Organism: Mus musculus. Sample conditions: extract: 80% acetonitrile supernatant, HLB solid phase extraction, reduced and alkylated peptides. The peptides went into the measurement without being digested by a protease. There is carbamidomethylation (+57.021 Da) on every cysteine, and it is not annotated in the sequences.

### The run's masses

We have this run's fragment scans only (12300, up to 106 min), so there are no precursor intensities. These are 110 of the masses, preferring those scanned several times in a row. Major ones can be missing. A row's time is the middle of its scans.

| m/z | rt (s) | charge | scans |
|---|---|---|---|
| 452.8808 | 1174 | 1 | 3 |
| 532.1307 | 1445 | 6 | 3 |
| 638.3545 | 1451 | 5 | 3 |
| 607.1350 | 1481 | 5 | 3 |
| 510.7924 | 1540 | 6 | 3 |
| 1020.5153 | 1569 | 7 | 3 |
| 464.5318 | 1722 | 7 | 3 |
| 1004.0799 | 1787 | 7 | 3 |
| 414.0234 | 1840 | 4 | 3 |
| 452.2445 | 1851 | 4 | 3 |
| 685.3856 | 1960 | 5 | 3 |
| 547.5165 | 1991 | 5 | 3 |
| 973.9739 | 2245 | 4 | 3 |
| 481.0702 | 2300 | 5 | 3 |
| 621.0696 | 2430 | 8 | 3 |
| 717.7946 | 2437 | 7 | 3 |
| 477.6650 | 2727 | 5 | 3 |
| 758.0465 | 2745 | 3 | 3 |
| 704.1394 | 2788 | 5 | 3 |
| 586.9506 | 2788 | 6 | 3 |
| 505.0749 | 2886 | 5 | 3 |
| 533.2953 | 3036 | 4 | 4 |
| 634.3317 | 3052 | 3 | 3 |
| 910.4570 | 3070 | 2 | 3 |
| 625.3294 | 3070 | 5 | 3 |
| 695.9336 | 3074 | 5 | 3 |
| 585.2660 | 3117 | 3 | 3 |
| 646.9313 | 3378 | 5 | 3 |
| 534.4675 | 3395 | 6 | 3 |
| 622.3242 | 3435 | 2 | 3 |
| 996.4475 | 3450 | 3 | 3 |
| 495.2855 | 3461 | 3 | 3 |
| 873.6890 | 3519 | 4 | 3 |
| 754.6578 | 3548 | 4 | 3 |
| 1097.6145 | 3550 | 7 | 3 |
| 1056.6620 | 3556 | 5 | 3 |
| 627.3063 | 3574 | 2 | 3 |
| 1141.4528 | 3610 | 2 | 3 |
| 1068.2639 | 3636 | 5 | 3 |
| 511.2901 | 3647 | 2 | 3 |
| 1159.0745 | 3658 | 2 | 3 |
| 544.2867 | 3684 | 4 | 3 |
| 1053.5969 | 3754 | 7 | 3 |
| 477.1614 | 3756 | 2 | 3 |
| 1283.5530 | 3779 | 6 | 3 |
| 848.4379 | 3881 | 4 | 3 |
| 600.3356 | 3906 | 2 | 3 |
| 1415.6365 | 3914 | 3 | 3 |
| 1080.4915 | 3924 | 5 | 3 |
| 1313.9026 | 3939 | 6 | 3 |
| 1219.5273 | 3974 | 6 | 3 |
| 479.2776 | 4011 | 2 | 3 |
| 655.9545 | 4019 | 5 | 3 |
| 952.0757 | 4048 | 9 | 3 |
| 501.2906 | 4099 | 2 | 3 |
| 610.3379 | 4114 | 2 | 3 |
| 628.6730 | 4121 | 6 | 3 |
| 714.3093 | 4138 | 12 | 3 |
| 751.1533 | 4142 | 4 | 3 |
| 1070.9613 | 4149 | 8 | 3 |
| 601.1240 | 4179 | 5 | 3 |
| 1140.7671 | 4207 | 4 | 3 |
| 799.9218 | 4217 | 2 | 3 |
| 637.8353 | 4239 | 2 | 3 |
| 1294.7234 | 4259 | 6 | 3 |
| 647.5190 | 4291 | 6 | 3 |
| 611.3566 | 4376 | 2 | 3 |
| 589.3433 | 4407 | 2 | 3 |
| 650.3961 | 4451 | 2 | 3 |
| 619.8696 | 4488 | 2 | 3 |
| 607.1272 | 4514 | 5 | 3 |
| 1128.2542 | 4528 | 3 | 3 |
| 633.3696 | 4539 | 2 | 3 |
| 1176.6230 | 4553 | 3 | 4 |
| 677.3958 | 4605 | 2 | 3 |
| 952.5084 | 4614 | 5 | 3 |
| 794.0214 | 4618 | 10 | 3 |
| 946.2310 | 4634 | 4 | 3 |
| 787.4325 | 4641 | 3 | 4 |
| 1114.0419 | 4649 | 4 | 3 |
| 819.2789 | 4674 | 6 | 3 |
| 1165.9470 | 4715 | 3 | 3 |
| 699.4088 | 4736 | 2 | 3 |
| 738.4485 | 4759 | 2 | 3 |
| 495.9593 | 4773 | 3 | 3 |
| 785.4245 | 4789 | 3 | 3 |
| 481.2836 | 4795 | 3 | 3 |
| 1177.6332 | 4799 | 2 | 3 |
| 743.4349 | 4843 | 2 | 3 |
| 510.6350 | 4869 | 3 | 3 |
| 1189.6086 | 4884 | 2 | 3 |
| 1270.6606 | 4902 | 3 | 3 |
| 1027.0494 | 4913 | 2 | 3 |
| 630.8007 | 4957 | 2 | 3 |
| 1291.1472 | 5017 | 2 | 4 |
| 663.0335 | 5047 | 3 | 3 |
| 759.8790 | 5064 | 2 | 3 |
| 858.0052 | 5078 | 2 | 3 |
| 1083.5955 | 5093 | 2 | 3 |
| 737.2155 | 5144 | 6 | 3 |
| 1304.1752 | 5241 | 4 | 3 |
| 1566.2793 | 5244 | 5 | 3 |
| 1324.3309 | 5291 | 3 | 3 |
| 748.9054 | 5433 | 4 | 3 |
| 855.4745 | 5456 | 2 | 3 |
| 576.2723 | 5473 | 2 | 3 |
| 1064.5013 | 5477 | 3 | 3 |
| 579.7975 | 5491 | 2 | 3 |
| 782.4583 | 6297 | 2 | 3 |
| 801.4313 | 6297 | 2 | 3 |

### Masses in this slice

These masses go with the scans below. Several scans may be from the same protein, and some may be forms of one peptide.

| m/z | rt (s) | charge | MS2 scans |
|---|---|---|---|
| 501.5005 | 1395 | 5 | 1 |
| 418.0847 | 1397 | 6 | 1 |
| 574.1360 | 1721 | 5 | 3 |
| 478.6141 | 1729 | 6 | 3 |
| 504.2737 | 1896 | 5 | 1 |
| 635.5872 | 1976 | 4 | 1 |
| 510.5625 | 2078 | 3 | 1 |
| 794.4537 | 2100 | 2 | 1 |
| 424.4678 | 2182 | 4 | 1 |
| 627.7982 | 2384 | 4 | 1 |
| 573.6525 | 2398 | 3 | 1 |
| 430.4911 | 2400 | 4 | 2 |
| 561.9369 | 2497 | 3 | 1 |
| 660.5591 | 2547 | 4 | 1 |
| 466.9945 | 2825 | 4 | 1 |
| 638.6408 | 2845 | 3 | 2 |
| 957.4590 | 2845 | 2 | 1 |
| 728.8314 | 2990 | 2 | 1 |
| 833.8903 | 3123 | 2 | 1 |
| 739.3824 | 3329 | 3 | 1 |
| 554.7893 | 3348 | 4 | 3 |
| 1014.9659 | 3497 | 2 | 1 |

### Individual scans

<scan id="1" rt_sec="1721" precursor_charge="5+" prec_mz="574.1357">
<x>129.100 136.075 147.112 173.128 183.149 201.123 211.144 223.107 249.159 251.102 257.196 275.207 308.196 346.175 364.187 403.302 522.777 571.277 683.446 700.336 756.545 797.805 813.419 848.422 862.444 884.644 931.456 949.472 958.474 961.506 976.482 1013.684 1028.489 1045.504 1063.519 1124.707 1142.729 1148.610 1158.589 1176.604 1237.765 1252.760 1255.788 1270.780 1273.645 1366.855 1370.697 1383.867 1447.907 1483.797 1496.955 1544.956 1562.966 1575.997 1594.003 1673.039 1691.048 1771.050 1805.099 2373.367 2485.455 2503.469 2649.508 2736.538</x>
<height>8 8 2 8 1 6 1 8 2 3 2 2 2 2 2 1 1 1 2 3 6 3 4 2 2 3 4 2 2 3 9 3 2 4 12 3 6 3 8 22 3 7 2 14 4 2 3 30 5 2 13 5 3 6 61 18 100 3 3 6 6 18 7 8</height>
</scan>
Suggested sequence: ISYLQREATNPPIIQEEKPKKKKK (firm)
Protein: Protein disulfide-isomerase A3 (Pdia3, P27773)
What each peak is: y1 = 147.112; y2 = 275.207; y3 = 403.302; y6 = 756.545; y7 = 884.644; y8 = 1013.684; y9 = 1142.729; y10 = 1270.780; y11 = 1383.867; y12 = 1496.955; y13 = 1594.003; y14 = 1691.048; y15 = 1805.099; y21 = 2503.469; b2 = 201.123; b3 = 364.187; b8 = 961.506; b10 = 1176.604; b11 = 1273.645; b12 = 1370.697; b13 = 1483.797; y2-H2O = 257.196; y9-H2O = 1124.707; y10-H2O = 1252.760; y11-NH3 = 1366.855; y13-H2O = 1575.997; y14-H2O = 1673.039; y20-NH3 = 2373.367; y21-H2O = 2485.455; y22-NH3 = 2649.508; y23-NH3 = 2736.538; b3-H2O = 346.175; b9-H2O++ = 522.777; b10-H2O = 1158.589; a2 = 173.128; a10 = 1148.610; internal PI-CO = 183.149; internal PI = 211.144; internal SY-CO = 223.107; internal SY = 251.102; internal PPI = 308.196; immonium Y = 136.075

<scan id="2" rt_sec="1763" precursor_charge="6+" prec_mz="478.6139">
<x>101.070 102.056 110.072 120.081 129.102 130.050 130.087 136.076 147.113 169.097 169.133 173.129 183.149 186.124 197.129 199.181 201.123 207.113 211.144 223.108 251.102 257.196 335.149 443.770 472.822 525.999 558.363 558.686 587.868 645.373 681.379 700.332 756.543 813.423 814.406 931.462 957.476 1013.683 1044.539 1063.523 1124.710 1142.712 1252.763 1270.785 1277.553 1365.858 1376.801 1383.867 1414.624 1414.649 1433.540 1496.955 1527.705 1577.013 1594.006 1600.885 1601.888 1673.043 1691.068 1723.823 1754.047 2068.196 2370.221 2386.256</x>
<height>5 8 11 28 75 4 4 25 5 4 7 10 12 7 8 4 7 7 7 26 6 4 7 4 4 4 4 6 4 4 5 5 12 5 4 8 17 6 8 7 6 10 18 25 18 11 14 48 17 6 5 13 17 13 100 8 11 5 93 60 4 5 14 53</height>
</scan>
Same neutral mass as scan 1, in a different charge state. Recurring here: scan 1's y1, y6, y8, y10, y11, y12, y13 and y14.
Suggested sequence: ISYLQREATNPPIIQEEKPKKKKK (good)
Protein: Protein disulfide-isomerase A3 (Pdia3, P27773)
What each peak is: y1 = 147.113; y6 = 756.543; y8 = 1013.683; y10 = 1270.785; y11 = 1383.867; y12 = 1496.955; y13 = 1594.006; y14 = 1691.068; b2 = 201.123; y1-H2O = 129.102; y1-NH3 = 130.087; y2-H2O = 257.196; y9-H2O = 1124.710; y10-H2O = 1252.763; y11-H2O = 1365.858; y14-H2O = 1673.043; b9-H2O = 1044.539; a2 = 173.129; internal PI-CO = 183.149; internal PI = 211.144; internal SY-CO = 223.108; internal SY = 251.102; immonium Q = 101.070; immonium E = 102.056; immonium Y = 136.076

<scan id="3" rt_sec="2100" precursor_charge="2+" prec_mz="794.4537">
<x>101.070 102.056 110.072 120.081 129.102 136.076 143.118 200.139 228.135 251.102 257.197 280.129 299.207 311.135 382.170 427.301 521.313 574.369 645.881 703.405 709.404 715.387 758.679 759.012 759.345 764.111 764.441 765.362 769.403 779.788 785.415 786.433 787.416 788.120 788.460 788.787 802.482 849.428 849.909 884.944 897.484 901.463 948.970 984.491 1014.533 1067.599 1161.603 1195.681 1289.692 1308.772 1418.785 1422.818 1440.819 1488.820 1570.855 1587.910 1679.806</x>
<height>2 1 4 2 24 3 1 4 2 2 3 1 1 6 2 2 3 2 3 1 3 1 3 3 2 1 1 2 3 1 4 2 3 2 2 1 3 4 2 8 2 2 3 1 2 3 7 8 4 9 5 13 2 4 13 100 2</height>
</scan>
Suggested sequence: VAKKFLDAGHKLNF (firm)
Protein: Protein disulfide-isomerase A3 (Pdia3, P27773)
What each peak is: y2 = 280.129; y4 = 521.313; y6 = 715.387; y7 = 786.433; y8 = 901.463; y9 = 1014.533; y10 = 1161.603; y11 = 1289.692; y12++ = 709.404; y13 = 1488.820; b3 = 299.207; b4 = 427.301; b5 = 574.369; b7 = 802.482; b10 = 1067.599; b11 = 1195.681; b12 = 1308.772; b13 = 1422.818; y7-NH3 = 769.403; b12-H2O++ = 645.881; b13-NH3++ = 703.405; a2 = 143.118; immonium H = 110.072; immonium F = 120.081

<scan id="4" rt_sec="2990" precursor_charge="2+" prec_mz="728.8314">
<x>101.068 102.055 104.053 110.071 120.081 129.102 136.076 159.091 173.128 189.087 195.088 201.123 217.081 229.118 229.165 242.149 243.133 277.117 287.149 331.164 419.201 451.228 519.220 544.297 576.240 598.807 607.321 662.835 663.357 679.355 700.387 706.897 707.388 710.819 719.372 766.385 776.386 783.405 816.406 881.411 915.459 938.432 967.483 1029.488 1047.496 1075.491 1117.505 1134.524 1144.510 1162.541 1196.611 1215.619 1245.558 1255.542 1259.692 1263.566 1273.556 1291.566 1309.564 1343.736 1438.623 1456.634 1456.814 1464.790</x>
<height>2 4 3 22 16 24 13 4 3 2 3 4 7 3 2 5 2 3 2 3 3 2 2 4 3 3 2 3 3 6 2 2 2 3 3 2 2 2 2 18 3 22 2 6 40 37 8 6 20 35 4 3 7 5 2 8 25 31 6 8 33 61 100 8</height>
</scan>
Suggested sequence: FRDLFSDGHSEF (firm)
Protein: Protein disulfide-isomerase A3 (Pdia3, P27773)
What each peak is: y4 = 519.220; y5 = 576.240; y11 = 1309.564; b3 = 419.201; b5 = 679.355; b6 = 766.385; b7 = 881.411; b8 = 938.432; b9 = 1075.491; b10 = 1162.541; b11 = 1291.566; y2-H2O = 277.117; b2-NH3 = 287.149; b10-H2O = 1144.510; b11-H2O = 1273.556; a9 = 1047.496; a10 = 1134.524; a11 = 1263.566; p = 1456.634; immonium E = 102.055; immonium H = 110.071; immonium F = 120.081

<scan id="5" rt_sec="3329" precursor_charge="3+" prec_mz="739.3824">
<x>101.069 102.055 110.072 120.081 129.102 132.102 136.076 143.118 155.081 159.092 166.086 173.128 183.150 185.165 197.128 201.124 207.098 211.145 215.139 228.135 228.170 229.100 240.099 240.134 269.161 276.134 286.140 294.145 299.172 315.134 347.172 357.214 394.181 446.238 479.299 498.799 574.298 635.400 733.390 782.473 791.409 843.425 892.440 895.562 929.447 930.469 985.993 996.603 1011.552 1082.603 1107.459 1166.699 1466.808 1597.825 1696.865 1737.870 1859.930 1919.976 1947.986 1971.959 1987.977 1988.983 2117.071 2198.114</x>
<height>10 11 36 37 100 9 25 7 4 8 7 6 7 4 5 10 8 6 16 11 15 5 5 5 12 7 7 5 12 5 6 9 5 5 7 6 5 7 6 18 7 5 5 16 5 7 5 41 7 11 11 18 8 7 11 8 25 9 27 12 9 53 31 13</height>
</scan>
Suggested sequence: VKEYDDNGEGITIFRPLHL (firm)
Protein: Protein disulfide-isomerase A3 (Pdia3, P27773)
What each peak is: y1 = 132.102; y2 = 269.161; y4 = 479.299; y5 = 635.400; y6 = 782.473; y7 = 895.562; y8 = 996.603; y8++ = 498.799; y10 = 1166.699; y13 = 1466.808; y15 = 1696.865; y16 = 1859.930; y16++ = 930.469; y17 = 1988.983; y18 = 2117.071; b2 = 228.170; b3 = 357.214; b10 = 1107.459; b17 = 1947.986; y17-NH3 = 1971.959; y17-H2O++ = 985.993; b2-NH3 = 211.145; a17 = 1919.976; internal IT-H2O = 197.128; internal IT = 215.139; immonium E = 102.055; immonium H = 110.072; immonium F = 120.081; immonium Y = 136.076

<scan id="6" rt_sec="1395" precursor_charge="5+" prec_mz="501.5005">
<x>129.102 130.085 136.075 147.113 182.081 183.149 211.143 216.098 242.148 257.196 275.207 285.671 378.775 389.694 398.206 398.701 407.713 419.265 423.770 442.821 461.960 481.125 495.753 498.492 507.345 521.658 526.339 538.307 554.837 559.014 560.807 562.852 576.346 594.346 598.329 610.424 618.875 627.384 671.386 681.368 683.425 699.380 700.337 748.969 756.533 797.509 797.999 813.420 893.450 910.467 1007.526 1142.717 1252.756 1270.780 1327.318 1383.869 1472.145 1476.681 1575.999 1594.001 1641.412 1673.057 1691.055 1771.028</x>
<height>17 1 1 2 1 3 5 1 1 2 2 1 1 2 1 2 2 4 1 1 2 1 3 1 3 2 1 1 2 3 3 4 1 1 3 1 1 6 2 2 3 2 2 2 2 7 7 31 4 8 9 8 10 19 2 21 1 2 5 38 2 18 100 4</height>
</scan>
Compared with scan 2, the neutral mass is about 363.17 Da lighter. The peaks in common include scan 2's y1, y6, y10, y11, y13 and y14.
Suggested sequence: LQREATNPPIIQEEKPKKKKK (firm)
Protein: Protein disulfide-isomerase A3 (Pdia3, P27773)
What each peak is: y1 = 147.113; y2 = 275.207; y6 = 756.533; y6++ = 378.775; y7++ = 442.821; y8++ = 507.345; y9 = 1142.717; y10 = 1270.780; y11 = 1383.869; y11+++ = 461.960; y12++ = 748.969; y13 = 1594.001; y13++ = 797.509; y14 = 1691.055; b2 = 242.148; b5 = 598.329; b6 = 699.380; b7 = 813.420; b8 = 910.467; b9 = 1007.526; b10++ = 560.807; b12++ = 681.368; y1-H2O = 129.102; y1-NH3 = 130.085; y2-H2O = 257.196; y9-H2O++ = 562.852; y10-H2O = 1252.756; y10-NH3++ = 627.384; y11-H2O++ = 683.425; y13-H2O = 1575.999; y14-H2O = 1673.057; b7-H2O++ = 398.206; b7-NH3++ = 398.701; b8-NH3 = 893.450; b9-NH3++ = 495.753; a6 = 671.386; internal PI-CO = 183.149; internal PI = 211.143; internal TN = 216.098

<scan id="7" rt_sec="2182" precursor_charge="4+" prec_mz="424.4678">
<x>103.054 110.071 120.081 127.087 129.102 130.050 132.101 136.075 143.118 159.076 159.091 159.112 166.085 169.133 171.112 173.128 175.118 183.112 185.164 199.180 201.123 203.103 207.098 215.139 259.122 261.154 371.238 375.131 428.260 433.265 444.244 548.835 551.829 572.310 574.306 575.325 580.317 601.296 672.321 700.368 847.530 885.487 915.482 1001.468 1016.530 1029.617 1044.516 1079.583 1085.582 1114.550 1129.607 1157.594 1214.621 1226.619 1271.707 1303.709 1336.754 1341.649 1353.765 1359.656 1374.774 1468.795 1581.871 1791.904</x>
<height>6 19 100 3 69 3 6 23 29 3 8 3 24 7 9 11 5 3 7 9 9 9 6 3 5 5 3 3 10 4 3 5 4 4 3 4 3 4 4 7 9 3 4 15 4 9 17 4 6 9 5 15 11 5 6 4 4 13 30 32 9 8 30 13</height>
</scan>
Suggested sequence: ASRKTFSHELSDFGL (good)
Protein: Protein disulfide-isomerase A3 (Pdia3, P27773)
What each peak is: y1 = 132.101; b2 = 159.076; b8 = 915.482; b9 = 1044.516; b10 = 1157.594; b12 = 1359.656; y2-H2O = 171.112; b11-H2O = 1226.619; b12-H2O = 1341.649; a10 = 1129.607; immonium H = 110.071; immonium F = 120.081

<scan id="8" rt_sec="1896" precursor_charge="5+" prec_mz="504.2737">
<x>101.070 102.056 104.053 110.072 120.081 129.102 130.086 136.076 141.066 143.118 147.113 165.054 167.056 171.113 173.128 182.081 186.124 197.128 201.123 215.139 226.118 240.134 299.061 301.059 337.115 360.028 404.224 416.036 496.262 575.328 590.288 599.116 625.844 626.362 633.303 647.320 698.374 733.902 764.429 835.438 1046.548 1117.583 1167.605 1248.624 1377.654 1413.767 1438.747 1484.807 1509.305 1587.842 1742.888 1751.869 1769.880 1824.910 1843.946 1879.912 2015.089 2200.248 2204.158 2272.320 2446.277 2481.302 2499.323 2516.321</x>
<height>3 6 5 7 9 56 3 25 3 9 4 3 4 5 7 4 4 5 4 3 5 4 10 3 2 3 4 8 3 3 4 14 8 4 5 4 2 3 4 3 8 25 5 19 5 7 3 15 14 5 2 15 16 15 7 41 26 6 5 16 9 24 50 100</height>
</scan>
Suggested sequence: ANKFEDKTVAYTEKKMTSGKIK (good)
Protein: Protein disulfide-isomerase A3 (Pdia3, P27773)
What each peak is: y1 = 147.113; y7 = 764.429; y10++ = 575.328; y11++ = 625.844; y12 = 1413.767; y13 = 1484.807; y19 = 2204.158; y21 = 2446.277; b5 = 590.288; y1-H2O = 129.102; y1-NH3 = 130.086; y12-H2O++ = 698.374; y13-H2O++ = 733.902; immonium E = 102.056; immonium M = 104.053; immonium F = 120.081; immonium Y = 136.076

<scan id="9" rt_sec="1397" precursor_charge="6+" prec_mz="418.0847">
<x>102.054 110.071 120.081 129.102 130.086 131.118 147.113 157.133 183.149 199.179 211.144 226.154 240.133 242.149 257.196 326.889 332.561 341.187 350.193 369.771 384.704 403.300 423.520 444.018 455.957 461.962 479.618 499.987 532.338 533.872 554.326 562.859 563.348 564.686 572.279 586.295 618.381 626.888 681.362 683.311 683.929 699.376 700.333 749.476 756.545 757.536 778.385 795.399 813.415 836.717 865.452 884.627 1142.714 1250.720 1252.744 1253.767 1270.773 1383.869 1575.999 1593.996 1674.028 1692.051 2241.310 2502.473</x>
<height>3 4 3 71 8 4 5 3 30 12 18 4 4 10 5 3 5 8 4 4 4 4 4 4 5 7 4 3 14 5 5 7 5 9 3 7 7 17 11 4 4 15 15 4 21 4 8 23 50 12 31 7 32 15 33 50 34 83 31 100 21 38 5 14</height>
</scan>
Same neutral mass as scan 6, in a different charge state and at about the same time. Recurring here: that scan's b7, y1, y6, y9, y10, y11, y11+++ and y13.
Suggested sequence: LQREATNPPIIQEEKPKKKKK (firm)
Protein: Protein disulfide-isomerase A3 (Pdia3, P27773)
What each peak is: y1 = 147.113; y3 = 403.300; y6 = 756.545; y7 = 884.627; y9 = 1142.714; y10 = 1270.773; y11 = 1383.869; y11+++ = 461.962; y13 = 1593.996; b2 = 242.149; b6 = 699.376; b6++ = 350.193; b7 = 813.415; y1-H2O = 129.102; y1-NH3 = 130.086; y2-H2O = 257.196; y9-H2O++ = 562.859; y9-NH3++ = 563.348; y10-NH3 = 1253.767; y10-H2O++ = 626.888; y11-NH3++ = 683.929; y13-H2O = 1575.999; y14-NH3 = 1674.028; b6-H2O = 681.362; b6-H2O++ = 341.187; b7-H2O = 795.399; b15-H2O++ = 865.452; internal PI-CO = 183.149; internal PI = 211.144; internal KP = 226.154; immonium E = 102.054

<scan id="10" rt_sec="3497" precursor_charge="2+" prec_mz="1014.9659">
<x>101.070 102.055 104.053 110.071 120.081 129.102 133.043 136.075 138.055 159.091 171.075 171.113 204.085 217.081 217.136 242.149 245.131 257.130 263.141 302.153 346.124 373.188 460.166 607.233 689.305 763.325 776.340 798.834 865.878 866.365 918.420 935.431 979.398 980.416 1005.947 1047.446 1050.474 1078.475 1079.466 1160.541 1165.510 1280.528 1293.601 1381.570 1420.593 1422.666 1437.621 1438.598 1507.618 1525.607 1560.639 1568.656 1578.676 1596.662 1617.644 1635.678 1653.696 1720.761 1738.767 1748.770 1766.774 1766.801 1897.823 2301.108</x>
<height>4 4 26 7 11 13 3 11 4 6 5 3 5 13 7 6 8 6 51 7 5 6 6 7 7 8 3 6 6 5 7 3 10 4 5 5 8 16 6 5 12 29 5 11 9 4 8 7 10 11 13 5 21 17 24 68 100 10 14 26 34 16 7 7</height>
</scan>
Suggested sequence: TDENFESRVSDTGSAGLML (firm)
Protein: Protein disulfide-isomerase A3 (Pdia3, P27773)
What each peak is: y2 = 263.141; y14 = 1422.666; b2 = 217.081; b3 = 346.124; b4 = 460.166; b5 = 607.233; b8 = 979.398; b9 = 1078.475; b10 = 1165.510; b11 = 1280.528; b12 = 1381.570; b13 = 1438.598; b14++ = 763.325; b15 = 1596.662; b15++ = 798.834; b16 = 1653.696; b17 = 1766.774; b18 = 1897.823; y2-H2O = 245.131; b13-H2O = 1420.593; b14-H2O = 1507.618; b15-H2O = 1578.676; b16-H2O = 1635.678; b17-H2O = 1748.770; a9 = 1050.474; p-H2O++ = 1005.947; internal GL = 171.113; internal AGL = 242.149; internal GLM = 302.153; internal AGLM = 373.188; immonium E = 102.055; immonium M = 104.053; immonium F = 120.081

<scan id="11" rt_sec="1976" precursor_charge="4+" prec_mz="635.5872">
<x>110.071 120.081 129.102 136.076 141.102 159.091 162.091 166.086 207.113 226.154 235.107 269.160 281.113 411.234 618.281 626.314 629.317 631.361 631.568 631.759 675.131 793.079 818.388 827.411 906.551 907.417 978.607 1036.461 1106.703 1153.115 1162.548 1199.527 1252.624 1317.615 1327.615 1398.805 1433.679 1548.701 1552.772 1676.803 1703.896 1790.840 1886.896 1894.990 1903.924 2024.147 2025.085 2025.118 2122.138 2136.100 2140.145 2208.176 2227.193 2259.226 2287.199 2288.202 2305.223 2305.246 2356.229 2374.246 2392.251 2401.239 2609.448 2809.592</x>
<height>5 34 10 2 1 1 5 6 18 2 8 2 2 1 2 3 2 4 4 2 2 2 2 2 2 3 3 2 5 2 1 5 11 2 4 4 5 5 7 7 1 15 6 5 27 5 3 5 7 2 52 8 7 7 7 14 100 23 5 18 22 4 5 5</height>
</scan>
Suggested sequence: FSPANKKLTPKKYEGGRELNDF (firm)
Protein: Protein disulfide-isomerase A3 (Pdia3, P27773)
What each peak is: y1 = 166.086; y2 = 281.113; y8 = 907.417; y9 = 1036.461; y10 = 1199.527; y11 = 1327.615; y13 = 1552.772; y14++ = 827.411; y16 = 1894.990; y19 = 2208.176; y20 = 2305.223; y20++ = 1153.115; y21 = 2392.251; b2 = 235.107; b20 = 2259.226; b21 = 2374.246; y20-H2O = 2287.199; y20-NH3 = 2288.202; b21-H2O = 2356.229; a2 = 207.113; internal PK = 226.154; internal PANK = 411.234; immonium F = 120.081; immonium Y = 136.076

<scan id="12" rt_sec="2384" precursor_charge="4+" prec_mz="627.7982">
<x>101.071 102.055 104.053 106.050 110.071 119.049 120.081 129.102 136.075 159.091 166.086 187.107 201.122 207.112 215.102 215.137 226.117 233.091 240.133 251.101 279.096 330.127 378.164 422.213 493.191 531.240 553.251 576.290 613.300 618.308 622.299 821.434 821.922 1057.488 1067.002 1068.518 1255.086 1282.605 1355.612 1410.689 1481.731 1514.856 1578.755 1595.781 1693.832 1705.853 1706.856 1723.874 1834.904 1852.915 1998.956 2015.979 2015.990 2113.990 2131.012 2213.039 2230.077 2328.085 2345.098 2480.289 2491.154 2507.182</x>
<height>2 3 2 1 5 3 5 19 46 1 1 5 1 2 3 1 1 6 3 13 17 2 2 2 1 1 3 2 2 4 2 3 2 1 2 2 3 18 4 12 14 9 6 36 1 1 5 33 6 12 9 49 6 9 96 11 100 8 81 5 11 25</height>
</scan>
Suggested sequence: YDVDYEKNAKGSNYWRNRVM (firm)
Protein: Protein disulfide-isomerase A3 (Pdia3, P27773)
What each peak is: y9++ = 613.300; y10 = 1282.605; y11 = 1410.689; y12 = 1481.731; y13 = 1595.781; y14 = 1723.874; y15 = 1852.915; y15+++ = 618.308; y16 = 2015.990; y17 = 2131.012; y18 = 2230.077; y19 = 2345.098; b2 = 279.096; b3 = 378.164; b4 = 493.191; y13-NH3 = 1578.755; y14-H2O = 1705.853; y14-NH3 = 1706.856; y15-H2O = 1834.904; y16-NH3 = 1998.956; y17-NH3 = 2113.990; y17-NH3++ = 1057.488; y18-NH3 = 2213.039; y19-NH3 = 2328.085; a2 = 251.101; internal DV-CO = 187.107; internal DV = 215.102; internal DVD = 330.127; immonium E = 102.055; immonium M = 104.053; immonium Y = 136.075; immonium W = 159.091

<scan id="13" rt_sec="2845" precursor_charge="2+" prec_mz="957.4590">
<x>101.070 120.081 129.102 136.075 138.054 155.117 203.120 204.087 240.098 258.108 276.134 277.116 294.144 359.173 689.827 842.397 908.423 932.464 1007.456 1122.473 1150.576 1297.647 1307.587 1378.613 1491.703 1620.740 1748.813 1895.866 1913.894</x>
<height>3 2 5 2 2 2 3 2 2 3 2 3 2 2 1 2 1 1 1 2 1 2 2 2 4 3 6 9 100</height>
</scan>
Suggested sequence: VMQEEFSRDGKALEQF (firm)
Protein: Protein disulfide-isomerase A3 (Pdia3, P27773)
What each peak is: y2 = 294.144; y10 = 1150.576; y11 = 1297.647; y14++ = 842.397; b3 = 359.173; b8 = 1007.456; b9 = 1122.473; b11 = 1307.587; b12 = 1378.613; b12++ = 689.827; b13 = 1491.703; b14 = 1620.740; b15 = 1748.813; y2-H2O = 276.134; y2-NH3 = 277.116; a2 = 203.120; p = 1913.894; immonium Q = 101.070; immonium F = 120.081

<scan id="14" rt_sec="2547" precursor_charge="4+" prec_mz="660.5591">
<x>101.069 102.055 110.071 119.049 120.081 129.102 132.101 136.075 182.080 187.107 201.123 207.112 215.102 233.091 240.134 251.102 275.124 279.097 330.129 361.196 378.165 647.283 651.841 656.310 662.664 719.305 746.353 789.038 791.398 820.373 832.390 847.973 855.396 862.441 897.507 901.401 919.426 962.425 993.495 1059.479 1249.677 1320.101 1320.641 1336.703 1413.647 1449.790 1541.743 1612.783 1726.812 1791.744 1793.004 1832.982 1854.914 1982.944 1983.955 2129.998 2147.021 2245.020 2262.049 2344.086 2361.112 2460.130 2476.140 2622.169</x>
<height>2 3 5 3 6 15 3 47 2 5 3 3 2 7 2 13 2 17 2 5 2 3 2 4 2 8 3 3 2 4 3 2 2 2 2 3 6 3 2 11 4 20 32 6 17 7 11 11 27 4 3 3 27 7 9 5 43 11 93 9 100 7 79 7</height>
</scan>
Relative to scan 12, the neutral mass is about 131.04 Da heavier. Shared peaks include scan 12's b2 and b3. Shifted by that mass: scan 12's y10 to 1413.647 (y11 here), y11 to 1541.743 (y12 here), y12 to 1612.783 (y13 here), y13 to 1726.812 (y14 here), y14 to 1854.914 (y15 here).
Suggested sequence: YDVDYEKNAKGSNYWRNRVMM (firm)
Protein: Protein disulfide-isomerase A3 (Pdia3, P27773)
What each peak is: y11 = 1413.647; y12 = 1541.743; y13 = 1612.783; y14 = 1726.812; y15 = 1854.914; y16 = 1983.955; y17 = 2147.021; y18 = 2262.049; y19 = 2361.112; y20 = 2476.140; b2 = 279.097; b3 = 378.165; y14-NH3++ = 855.396; y17-NH3 = 2129.998; y18-NH3 = 2245.020; y19-NH3 = 2344.086; a2 = 251.102; p++ = 1320.101; internal DV-CO = 187.107; internal DV = 215.102; internal DVD = 330.129; immonium E = 102.055; immonium Y = 136.075

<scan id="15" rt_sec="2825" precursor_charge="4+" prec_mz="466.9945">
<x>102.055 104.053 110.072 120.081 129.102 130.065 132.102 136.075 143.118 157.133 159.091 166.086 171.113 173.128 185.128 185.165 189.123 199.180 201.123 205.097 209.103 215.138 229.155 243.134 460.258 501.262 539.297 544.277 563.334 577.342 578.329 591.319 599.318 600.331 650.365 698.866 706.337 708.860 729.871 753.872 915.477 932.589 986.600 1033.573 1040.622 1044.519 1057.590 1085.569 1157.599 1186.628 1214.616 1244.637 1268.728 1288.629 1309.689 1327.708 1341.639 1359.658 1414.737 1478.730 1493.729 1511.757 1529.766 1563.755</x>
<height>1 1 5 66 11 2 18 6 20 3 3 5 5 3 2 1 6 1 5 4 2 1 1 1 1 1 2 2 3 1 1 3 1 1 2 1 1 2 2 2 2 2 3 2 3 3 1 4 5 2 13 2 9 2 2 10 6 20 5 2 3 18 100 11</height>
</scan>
Compared with scan 7, this peptide measures about 170.11 Da heavier. Recurring here: that scan's y1. Shifted by that mass: that scan's b9 to 1214.616 (b11 here), b10 to 1327.708 (b12 here), b12 to 1529.766 (b14 here).
Suggested sequence: AVASRKTFSHELSDFGL (firm)
Protein: Protein disulfide-isomerase A3 (Pdia3, P27773)
What each peak is: y1 = 132.102; y2 = 189.123; b2 = 171.113; b11 = 1214.616; b12 = 1327.708; b13 = 1414.737; b14 = 1529.766; b12-H2O = 1309.689; b13-H2O++ = 698.866; b14-H2O = 1511.757; a2 = 143.118; a11 = 1186.628; internal LS-CO = 173.128; internal LS = 201.123; internal FG = 205.097; internal EL-CO = 215.138; internal EL = 243.134; immonium E = 102.055; immonium H = 110.072; immonium F = 120.081

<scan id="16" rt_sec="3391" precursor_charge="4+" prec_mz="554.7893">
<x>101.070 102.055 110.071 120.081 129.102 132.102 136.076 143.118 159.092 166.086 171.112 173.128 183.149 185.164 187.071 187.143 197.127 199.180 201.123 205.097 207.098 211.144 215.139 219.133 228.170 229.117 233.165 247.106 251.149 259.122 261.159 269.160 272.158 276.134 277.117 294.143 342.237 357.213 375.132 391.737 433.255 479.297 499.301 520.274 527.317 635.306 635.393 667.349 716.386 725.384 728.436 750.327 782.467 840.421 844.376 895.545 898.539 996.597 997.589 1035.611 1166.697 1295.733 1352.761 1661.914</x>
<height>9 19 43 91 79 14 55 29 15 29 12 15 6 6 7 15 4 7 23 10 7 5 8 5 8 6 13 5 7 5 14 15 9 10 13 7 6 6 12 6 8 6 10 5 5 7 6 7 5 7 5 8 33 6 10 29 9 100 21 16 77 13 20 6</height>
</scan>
Same neutral mass as scan 5, in a different charge state. The peaks in common include that scan's y1, y2, y4, y5, y6, y7, y8 and y10.
Suggested sequence: VKEYDDNGEGITIFRPLHL (firm)
Protein: Protein disulfide-isomerase A3 (Pdia3, P27773)
What each peak is: y1 = 132.102; y2 = 269.160; y4 = 479.297; y5 = 635.393; y6 = 782.467; y6++ = 391.737; y7 = 895.545; y8 = 996.597; y10 = 1166.697; y11 = 1295.733; y12 = 1352.761; b2 = 228.170; b3 = 357.213; b4 = 520.274; b5 = 635.306; b6 = 750.327; y2-H2O = 251.149; y13-NH3++ = 725.384; y15-NH3++ = 840.421; b2-NH3 = 211.144; internal GI-CO = 143.118; internal GI = 171.112; internal GE = 187.071; internal IT-CO = 187.143; internal IT-H2O = 197.127; internal IT = 215.139; internal IF-CO = 233.165; internal IF = 261.159; internal GIT = 272.158; immonium E = 102.055; immonium H = 110.071; immonium F = 120.081; immonium Y = 136.076

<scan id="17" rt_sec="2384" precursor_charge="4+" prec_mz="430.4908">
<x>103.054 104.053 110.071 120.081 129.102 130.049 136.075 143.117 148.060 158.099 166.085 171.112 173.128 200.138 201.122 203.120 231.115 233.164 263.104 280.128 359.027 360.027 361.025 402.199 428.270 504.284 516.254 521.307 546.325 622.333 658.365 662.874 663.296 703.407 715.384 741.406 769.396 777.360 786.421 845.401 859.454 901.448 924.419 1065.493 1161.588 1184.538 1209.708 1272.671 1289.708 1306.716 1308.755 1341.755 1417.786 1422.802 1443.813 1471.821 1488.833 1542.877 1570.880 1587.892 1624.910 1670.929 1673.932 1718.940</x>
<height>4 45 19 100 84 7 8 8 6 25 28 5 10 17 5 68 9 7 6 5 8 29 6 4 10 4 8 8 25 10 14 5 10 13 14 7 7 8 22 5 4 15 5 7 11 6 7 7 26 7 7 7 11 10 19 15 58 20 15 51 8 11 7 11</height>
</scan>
Relative to scan 3, the neutral mass is about 131.04 Da heavier. The peaks in common include scan 3's y2, y4, y6, y7, y8, y10, y11 and y13.
Suggested sequence: MVAKKFLDAGHKLNF (firm)
Protein: Protein disulfide-isomerase A3 (Pdia3, P27773)
What each peak is: y1 = 166.085; y2 = 280.128; y4 = 521.307; y5 = 658.365; y6 = 715.384; y7 = 786.421; y8 = 901.448; y10 = 1161.588; y11 = 1289.708; y12 = 1417.786; y13 = 1488.833; y14 = 1587.892; b2 = 231.115; y2-NH3 = 263.104; y4-NH3 = 504.284; y7-NH3 = 769.396; y11-NH3 = 1272.671; y14-NH3 = 1570.880; b13-NH3 = 1422.802; a2 = 203.120; p = 1718.940; internal VA-CO = 143.117; internal VA = 171.112; internal AK = 200.138; immonium M = 104.053; immonium H = 110.071; immonium F = 120.081

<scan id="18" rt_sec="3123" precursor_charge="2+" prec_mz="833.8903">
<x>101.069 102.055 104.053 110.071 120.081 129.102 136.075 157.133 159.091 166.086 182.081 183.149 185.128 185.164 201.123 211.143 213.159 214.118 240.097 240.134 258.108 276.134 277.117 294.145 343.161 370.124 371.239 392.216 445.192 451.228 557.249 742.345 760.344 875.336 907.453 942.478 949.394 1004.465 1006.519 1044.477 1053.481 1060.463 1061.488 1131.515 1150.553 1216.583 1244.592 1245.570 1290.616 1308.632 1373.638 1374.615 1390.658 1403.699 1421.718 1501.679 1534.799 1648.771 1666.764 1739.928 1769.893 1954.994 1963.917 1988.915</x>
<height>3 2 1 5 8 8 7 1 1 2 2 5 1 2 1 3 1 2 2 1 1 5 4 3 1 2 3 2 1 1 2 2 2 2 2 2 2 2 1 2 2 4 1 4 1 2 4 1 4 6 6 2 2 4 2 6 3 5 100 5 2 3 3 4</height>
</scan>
Against scan 13, this peptide measures about 247.14 Da lighter. Shared peaks include scan 13's y2. Moved by the same mass: scan 13's b9 to 875.336 (b7 here), b11 to 1060.463 (b9 here), b13 to 1244.592 (b11 here), b15 to 1501.679 (b13 here).
Suggested sequence: (pyro)-QEEFSRDGKALEQF (firm)
Protein: Protein disulfide-isomerase A3 (Pdia3, P27773)
What each peak is: y1 = 166.086; y2 = 294.145; y8 = 907.453; b3 = 370.124; b7 = 875.336; b9 = 1060.463; b10 = 1131.515; b11 = 1244.592; b12 = 1373.638; b13 = 1501.679; y2-H2O = 276.134; y2-NH3 = 277.117; b10-H2O++ = 557.249; b13-H2O++ = 742.345; p = 1666.764; immonium E = 102.055; immonium F = 120.081

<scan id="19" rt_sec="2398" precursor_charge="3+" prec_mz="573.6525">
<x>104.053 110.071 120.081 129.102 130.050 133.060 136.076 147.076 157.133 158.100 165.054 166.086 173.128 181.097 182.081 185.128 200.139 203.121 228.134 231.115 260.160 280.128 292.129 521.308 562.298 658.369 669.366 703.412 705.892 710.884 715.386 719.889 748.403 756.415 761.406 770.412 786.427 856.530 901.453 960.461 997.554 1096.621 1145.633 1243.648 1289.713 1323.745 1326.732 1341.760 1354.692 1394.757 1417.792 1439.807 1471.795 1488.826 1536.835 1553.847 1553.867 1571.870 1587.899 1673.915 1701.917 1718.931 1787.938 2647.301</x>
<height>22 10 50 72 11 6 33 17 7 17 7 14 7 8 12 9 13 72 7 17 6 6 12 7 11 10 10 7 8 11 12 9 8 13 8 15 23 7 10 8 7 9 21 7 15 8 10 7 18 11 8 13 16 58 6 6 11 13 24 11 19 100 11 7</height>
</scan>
The same neutral mass as scan 17, in a different charge state and at about the same time. Shared peaks include scan 17's y5, y6, y7, y8, y11, y12, y13 and y14.
Suggested sequence: MVAKKFLDAGHKLNF (firm)
Protein: Protein disulfide-isomerase A3 (Pdia3, P27773)
What each peak is: y1 = 166.086; y2 = 280.128; y4 = 521.308; y5 = 658.369; y6 = 715.386; y7 = 786.427; y8 = 901.453; y11 = 1289.713; y12 = 1417.792; y13 = 1488.826; y14 = 1587.899; b2 = 231.115; b12 = 1326.732; b13 = 1439.807; b14 = 1553.867; y13-NH3 = 1471.795; b14-NH3 = 1536.835; a2 = 203.121; p = 1718.931; internal AK = 200.139; internal LN = 228.134; immonium M = 104.053; immonium H = 110.071; immonium F = 120.081

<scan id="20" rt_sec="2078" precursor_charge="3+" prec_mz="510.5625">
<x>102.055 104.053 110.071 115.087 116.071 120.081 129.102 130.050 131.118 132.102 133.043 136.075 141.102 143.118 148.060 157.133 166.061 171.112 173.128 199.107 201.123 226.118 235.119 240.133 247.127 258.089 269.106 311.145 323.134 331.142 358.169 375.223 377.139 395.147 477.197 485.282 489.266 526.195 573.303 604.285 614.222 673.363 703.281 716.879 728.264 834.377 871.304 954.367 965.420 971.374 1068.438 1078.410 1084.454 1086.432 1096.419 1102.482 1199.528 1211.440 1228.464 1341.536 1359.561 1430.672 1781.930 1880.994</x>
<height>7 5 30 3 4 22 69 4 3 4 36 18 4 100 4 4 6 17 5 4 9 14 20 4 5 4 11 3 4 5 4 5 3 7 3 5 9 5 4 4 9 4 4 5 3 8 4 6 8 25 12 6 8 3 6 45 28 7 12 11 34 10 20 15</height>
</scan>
Suggested sequence: GLCPHMTEDNKDL (firm)
Protein: Protein disulfide-isomerase A3 (Pdia3, P27773)
What each peak is: y1 = 132.102; y2 = 247.127; y3 = 375.223; y4 = 489.266; y5 = 604.285; y7 = 834.377; y8 = 965.420; y9 = 1102.482; y10 = 1199.528; y11 = 1359.561; b2 = 171.112; b3 = 331.142; y6-H2O++ = 358.169; y9-H2O = 1084.454; y11-H2O = 1341.536; a2 = 143.118; internal PH = 235.119; internal CP = 258.089; internal HM = 269.106; internal CPH = 395.147; immonium E = 102.055; immonium M = 104.053; immonium H = 110.071; immonium C(cam) = 133.043

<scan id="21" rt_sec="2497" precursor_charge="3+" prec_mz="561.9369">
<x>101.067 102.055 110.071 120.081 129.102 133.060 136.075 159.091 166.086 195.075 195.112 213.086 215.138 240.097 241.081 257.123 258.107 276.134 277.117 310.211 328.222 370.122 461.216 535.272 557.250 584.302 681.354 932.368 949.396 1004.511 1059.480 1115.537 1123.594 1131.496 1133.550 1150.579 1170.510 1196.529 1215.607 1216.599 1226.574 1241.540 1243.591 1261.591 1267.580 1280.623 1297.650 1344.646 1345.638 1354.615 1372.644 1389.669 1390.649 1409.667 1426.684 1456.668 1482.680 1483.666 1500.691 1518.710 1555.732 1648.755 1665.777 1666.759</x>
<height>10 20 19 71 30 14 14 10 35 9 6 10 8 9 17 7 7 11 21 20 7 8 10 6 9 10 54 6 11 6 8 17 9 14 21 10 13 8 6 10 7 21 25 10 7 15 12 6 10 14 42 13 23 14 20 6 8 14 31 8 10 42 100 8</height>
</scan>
Compared with scan 18, this peptide measures about 17.02 Da heavier. Recurring here: scan 18's y1. Moved by the same mass: that scan's b12 to 1390.649, b13 to 1518.710.
Suggested sequence: QEEFSRDGKALEQF (firm)
Protein: Protein disulfide-isomerase A3 (Pdia3, P27773)
What each peak is: y1 = 166.086; y10 = 1150.579; y11 = 1297.650; y12 = 1426.684; y13 = 1555.732; b2 = 258.107; b8 = 949.396; b12 = 1390.649; b13 = 1518.710; y2-H2O = 276.134; y2-NH3 = 277.117; y10-NH3 = 1133.550; y11-NH3 = 1280.623; y12-NH3 = 1409.667; b2-H2O = 240.097; b2-NH3 = 241.081; b3-NH3 = 370.122; b8-NH3 = 932.368; b9-H2O = 1059.480; b10-NH3 = 1131.496; b11-H2O = 1243.591; b12-H2O = 1372.644; b13-H2O = 1500.691; immonium E = 102.055; immonium F = 120.081

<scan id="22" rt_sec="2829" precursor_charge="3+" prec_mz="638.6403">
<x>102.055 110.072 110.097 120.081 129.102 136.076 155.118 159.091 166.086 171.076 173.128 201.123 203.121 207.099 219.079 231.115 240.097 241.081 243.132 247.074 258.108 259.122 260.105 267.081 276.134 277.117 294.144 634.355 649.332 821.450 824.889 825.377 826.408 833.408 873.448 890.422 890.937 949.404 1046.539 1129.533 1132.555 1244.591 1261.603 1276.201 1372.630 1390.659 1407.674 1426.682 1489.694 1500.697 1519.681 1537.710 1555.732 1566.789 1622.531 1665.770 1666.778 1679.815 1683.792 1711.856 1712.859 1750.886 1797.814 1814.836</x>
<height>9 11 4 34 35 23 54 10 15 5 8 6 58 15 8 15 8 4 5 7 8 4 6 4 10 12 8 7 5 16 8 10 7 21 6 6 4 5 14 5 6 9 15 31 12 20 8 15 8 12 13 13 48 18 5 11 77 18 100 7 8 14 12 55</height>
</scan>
Against scan 21, this peptide measures about 230.11 Da heavier. Shared peaks include that scan's y1, y12 and y13.
Suggested sequence: VMQEEFSRDGKALEQF (good)
Protein: Protein disulfide-isomerase A3 (Pdia3, P27773)
What each peak is: y1 = 166.086; y2 = 294.144; y11++ = 649.332; y12 = 1426.682; y13 = 1555.732; y14 = 1683.792; y15 = 1814.836; b2 = 231.115; y2-H2O = 276.134; y2-NH3 = 277.117; y8-NH3 = 890.422; y14-H2O = 1665.770; y14-NH3 = 1666.778; y15-NH3 = 1797.814; a2 = 203.121; internal QE-H2O = 240.097; internal LE = 243.132; internal QE = 258.108; internal MQ = 260.105; immonium E = 102.055; immonium F = 120.081

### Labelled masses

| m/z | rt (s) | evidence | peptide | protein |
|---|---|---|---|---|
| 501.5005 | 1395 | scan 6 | LQREATNPPIIQEEKPKKKKK | Pdia3 |
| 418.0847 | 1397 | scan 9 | LQREATNPPIIQEEKPKKKKK | Pdia3 |
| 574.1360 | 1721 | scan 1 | ISYLQREATNPPIIQEEKPKKKKK | Pdia3 |
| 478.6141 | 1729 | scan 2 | ISYLQREATNPPIIQEEKPKKKKK | Pdia3 |
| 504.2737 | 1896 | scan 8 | ANKFEDKTVAYTEKKMTSGKIK | Pdia3 |
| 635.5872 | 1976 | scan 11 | FSPANKKLTPKKYEGGRELNDF | Pdia3 |
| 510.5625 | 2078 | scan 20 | GLCPHMTEDNKDL | Pdia3 |
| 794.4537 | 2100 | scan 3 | VAKKFLDAGHKLNF | Pdia3 |
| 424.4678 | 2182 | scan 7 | ASRKTFSHELSDFGL | Pdia3 |
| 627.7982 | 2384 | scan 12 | YDVDYEKNAKGSNYWRNRVM | Pdia3 |
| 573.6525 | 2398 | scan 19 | MVAKKFLDAGHKLNF | Pdia3 |
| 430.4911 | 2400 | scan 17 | MVAKKFLDAGHKLNF | Pdia3 |
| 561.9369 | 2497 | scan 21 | QEEFSRDGKALEQF | Pdia3 |
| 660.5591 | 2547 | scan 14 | YDVDYEKNAKGSNYWRNRVMM | Pdia3 |
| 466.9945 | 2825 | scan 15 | AVASRKTFSHELSDFGL | Pdia3 |
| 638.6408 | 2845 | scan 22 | VMQEEFSRDGKALEQF | Pdia3 |
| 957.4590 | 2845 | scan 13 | VMQEEFSRDGKALEQF | Pdia3 |
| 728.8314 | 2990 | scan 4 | FRDLFSDGHSEF | Pdia3 |
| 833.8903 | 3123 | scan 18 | (pyro)-QEEFSRDGKALEQF | Pdia3 |
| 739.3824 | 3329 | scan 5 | VKEYDDNGEGITIFRPLHL | Pdia3 |
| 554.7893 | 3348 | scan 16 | VKEYDDNGEGITIFRPLHL | Pdia3 |
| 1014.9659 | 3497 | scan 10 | TDENFESRVSDTGSAGLML | Pdia3 |

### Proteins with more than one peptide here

- Scans 1, 2, 3, 4, 5, 6, 7, 8, 9, 10, 11, 12, 13, 14, 15, 16, 17, 18, 19, 20, 21 and 22: 16 peptides of Protein disulfide-isomerase A3 (Pdia3, P27773). These scans cover residues 31-49, 160-171, 193-233, 242-254, 265-316, 337-352 and 455-500 of its 505 residues.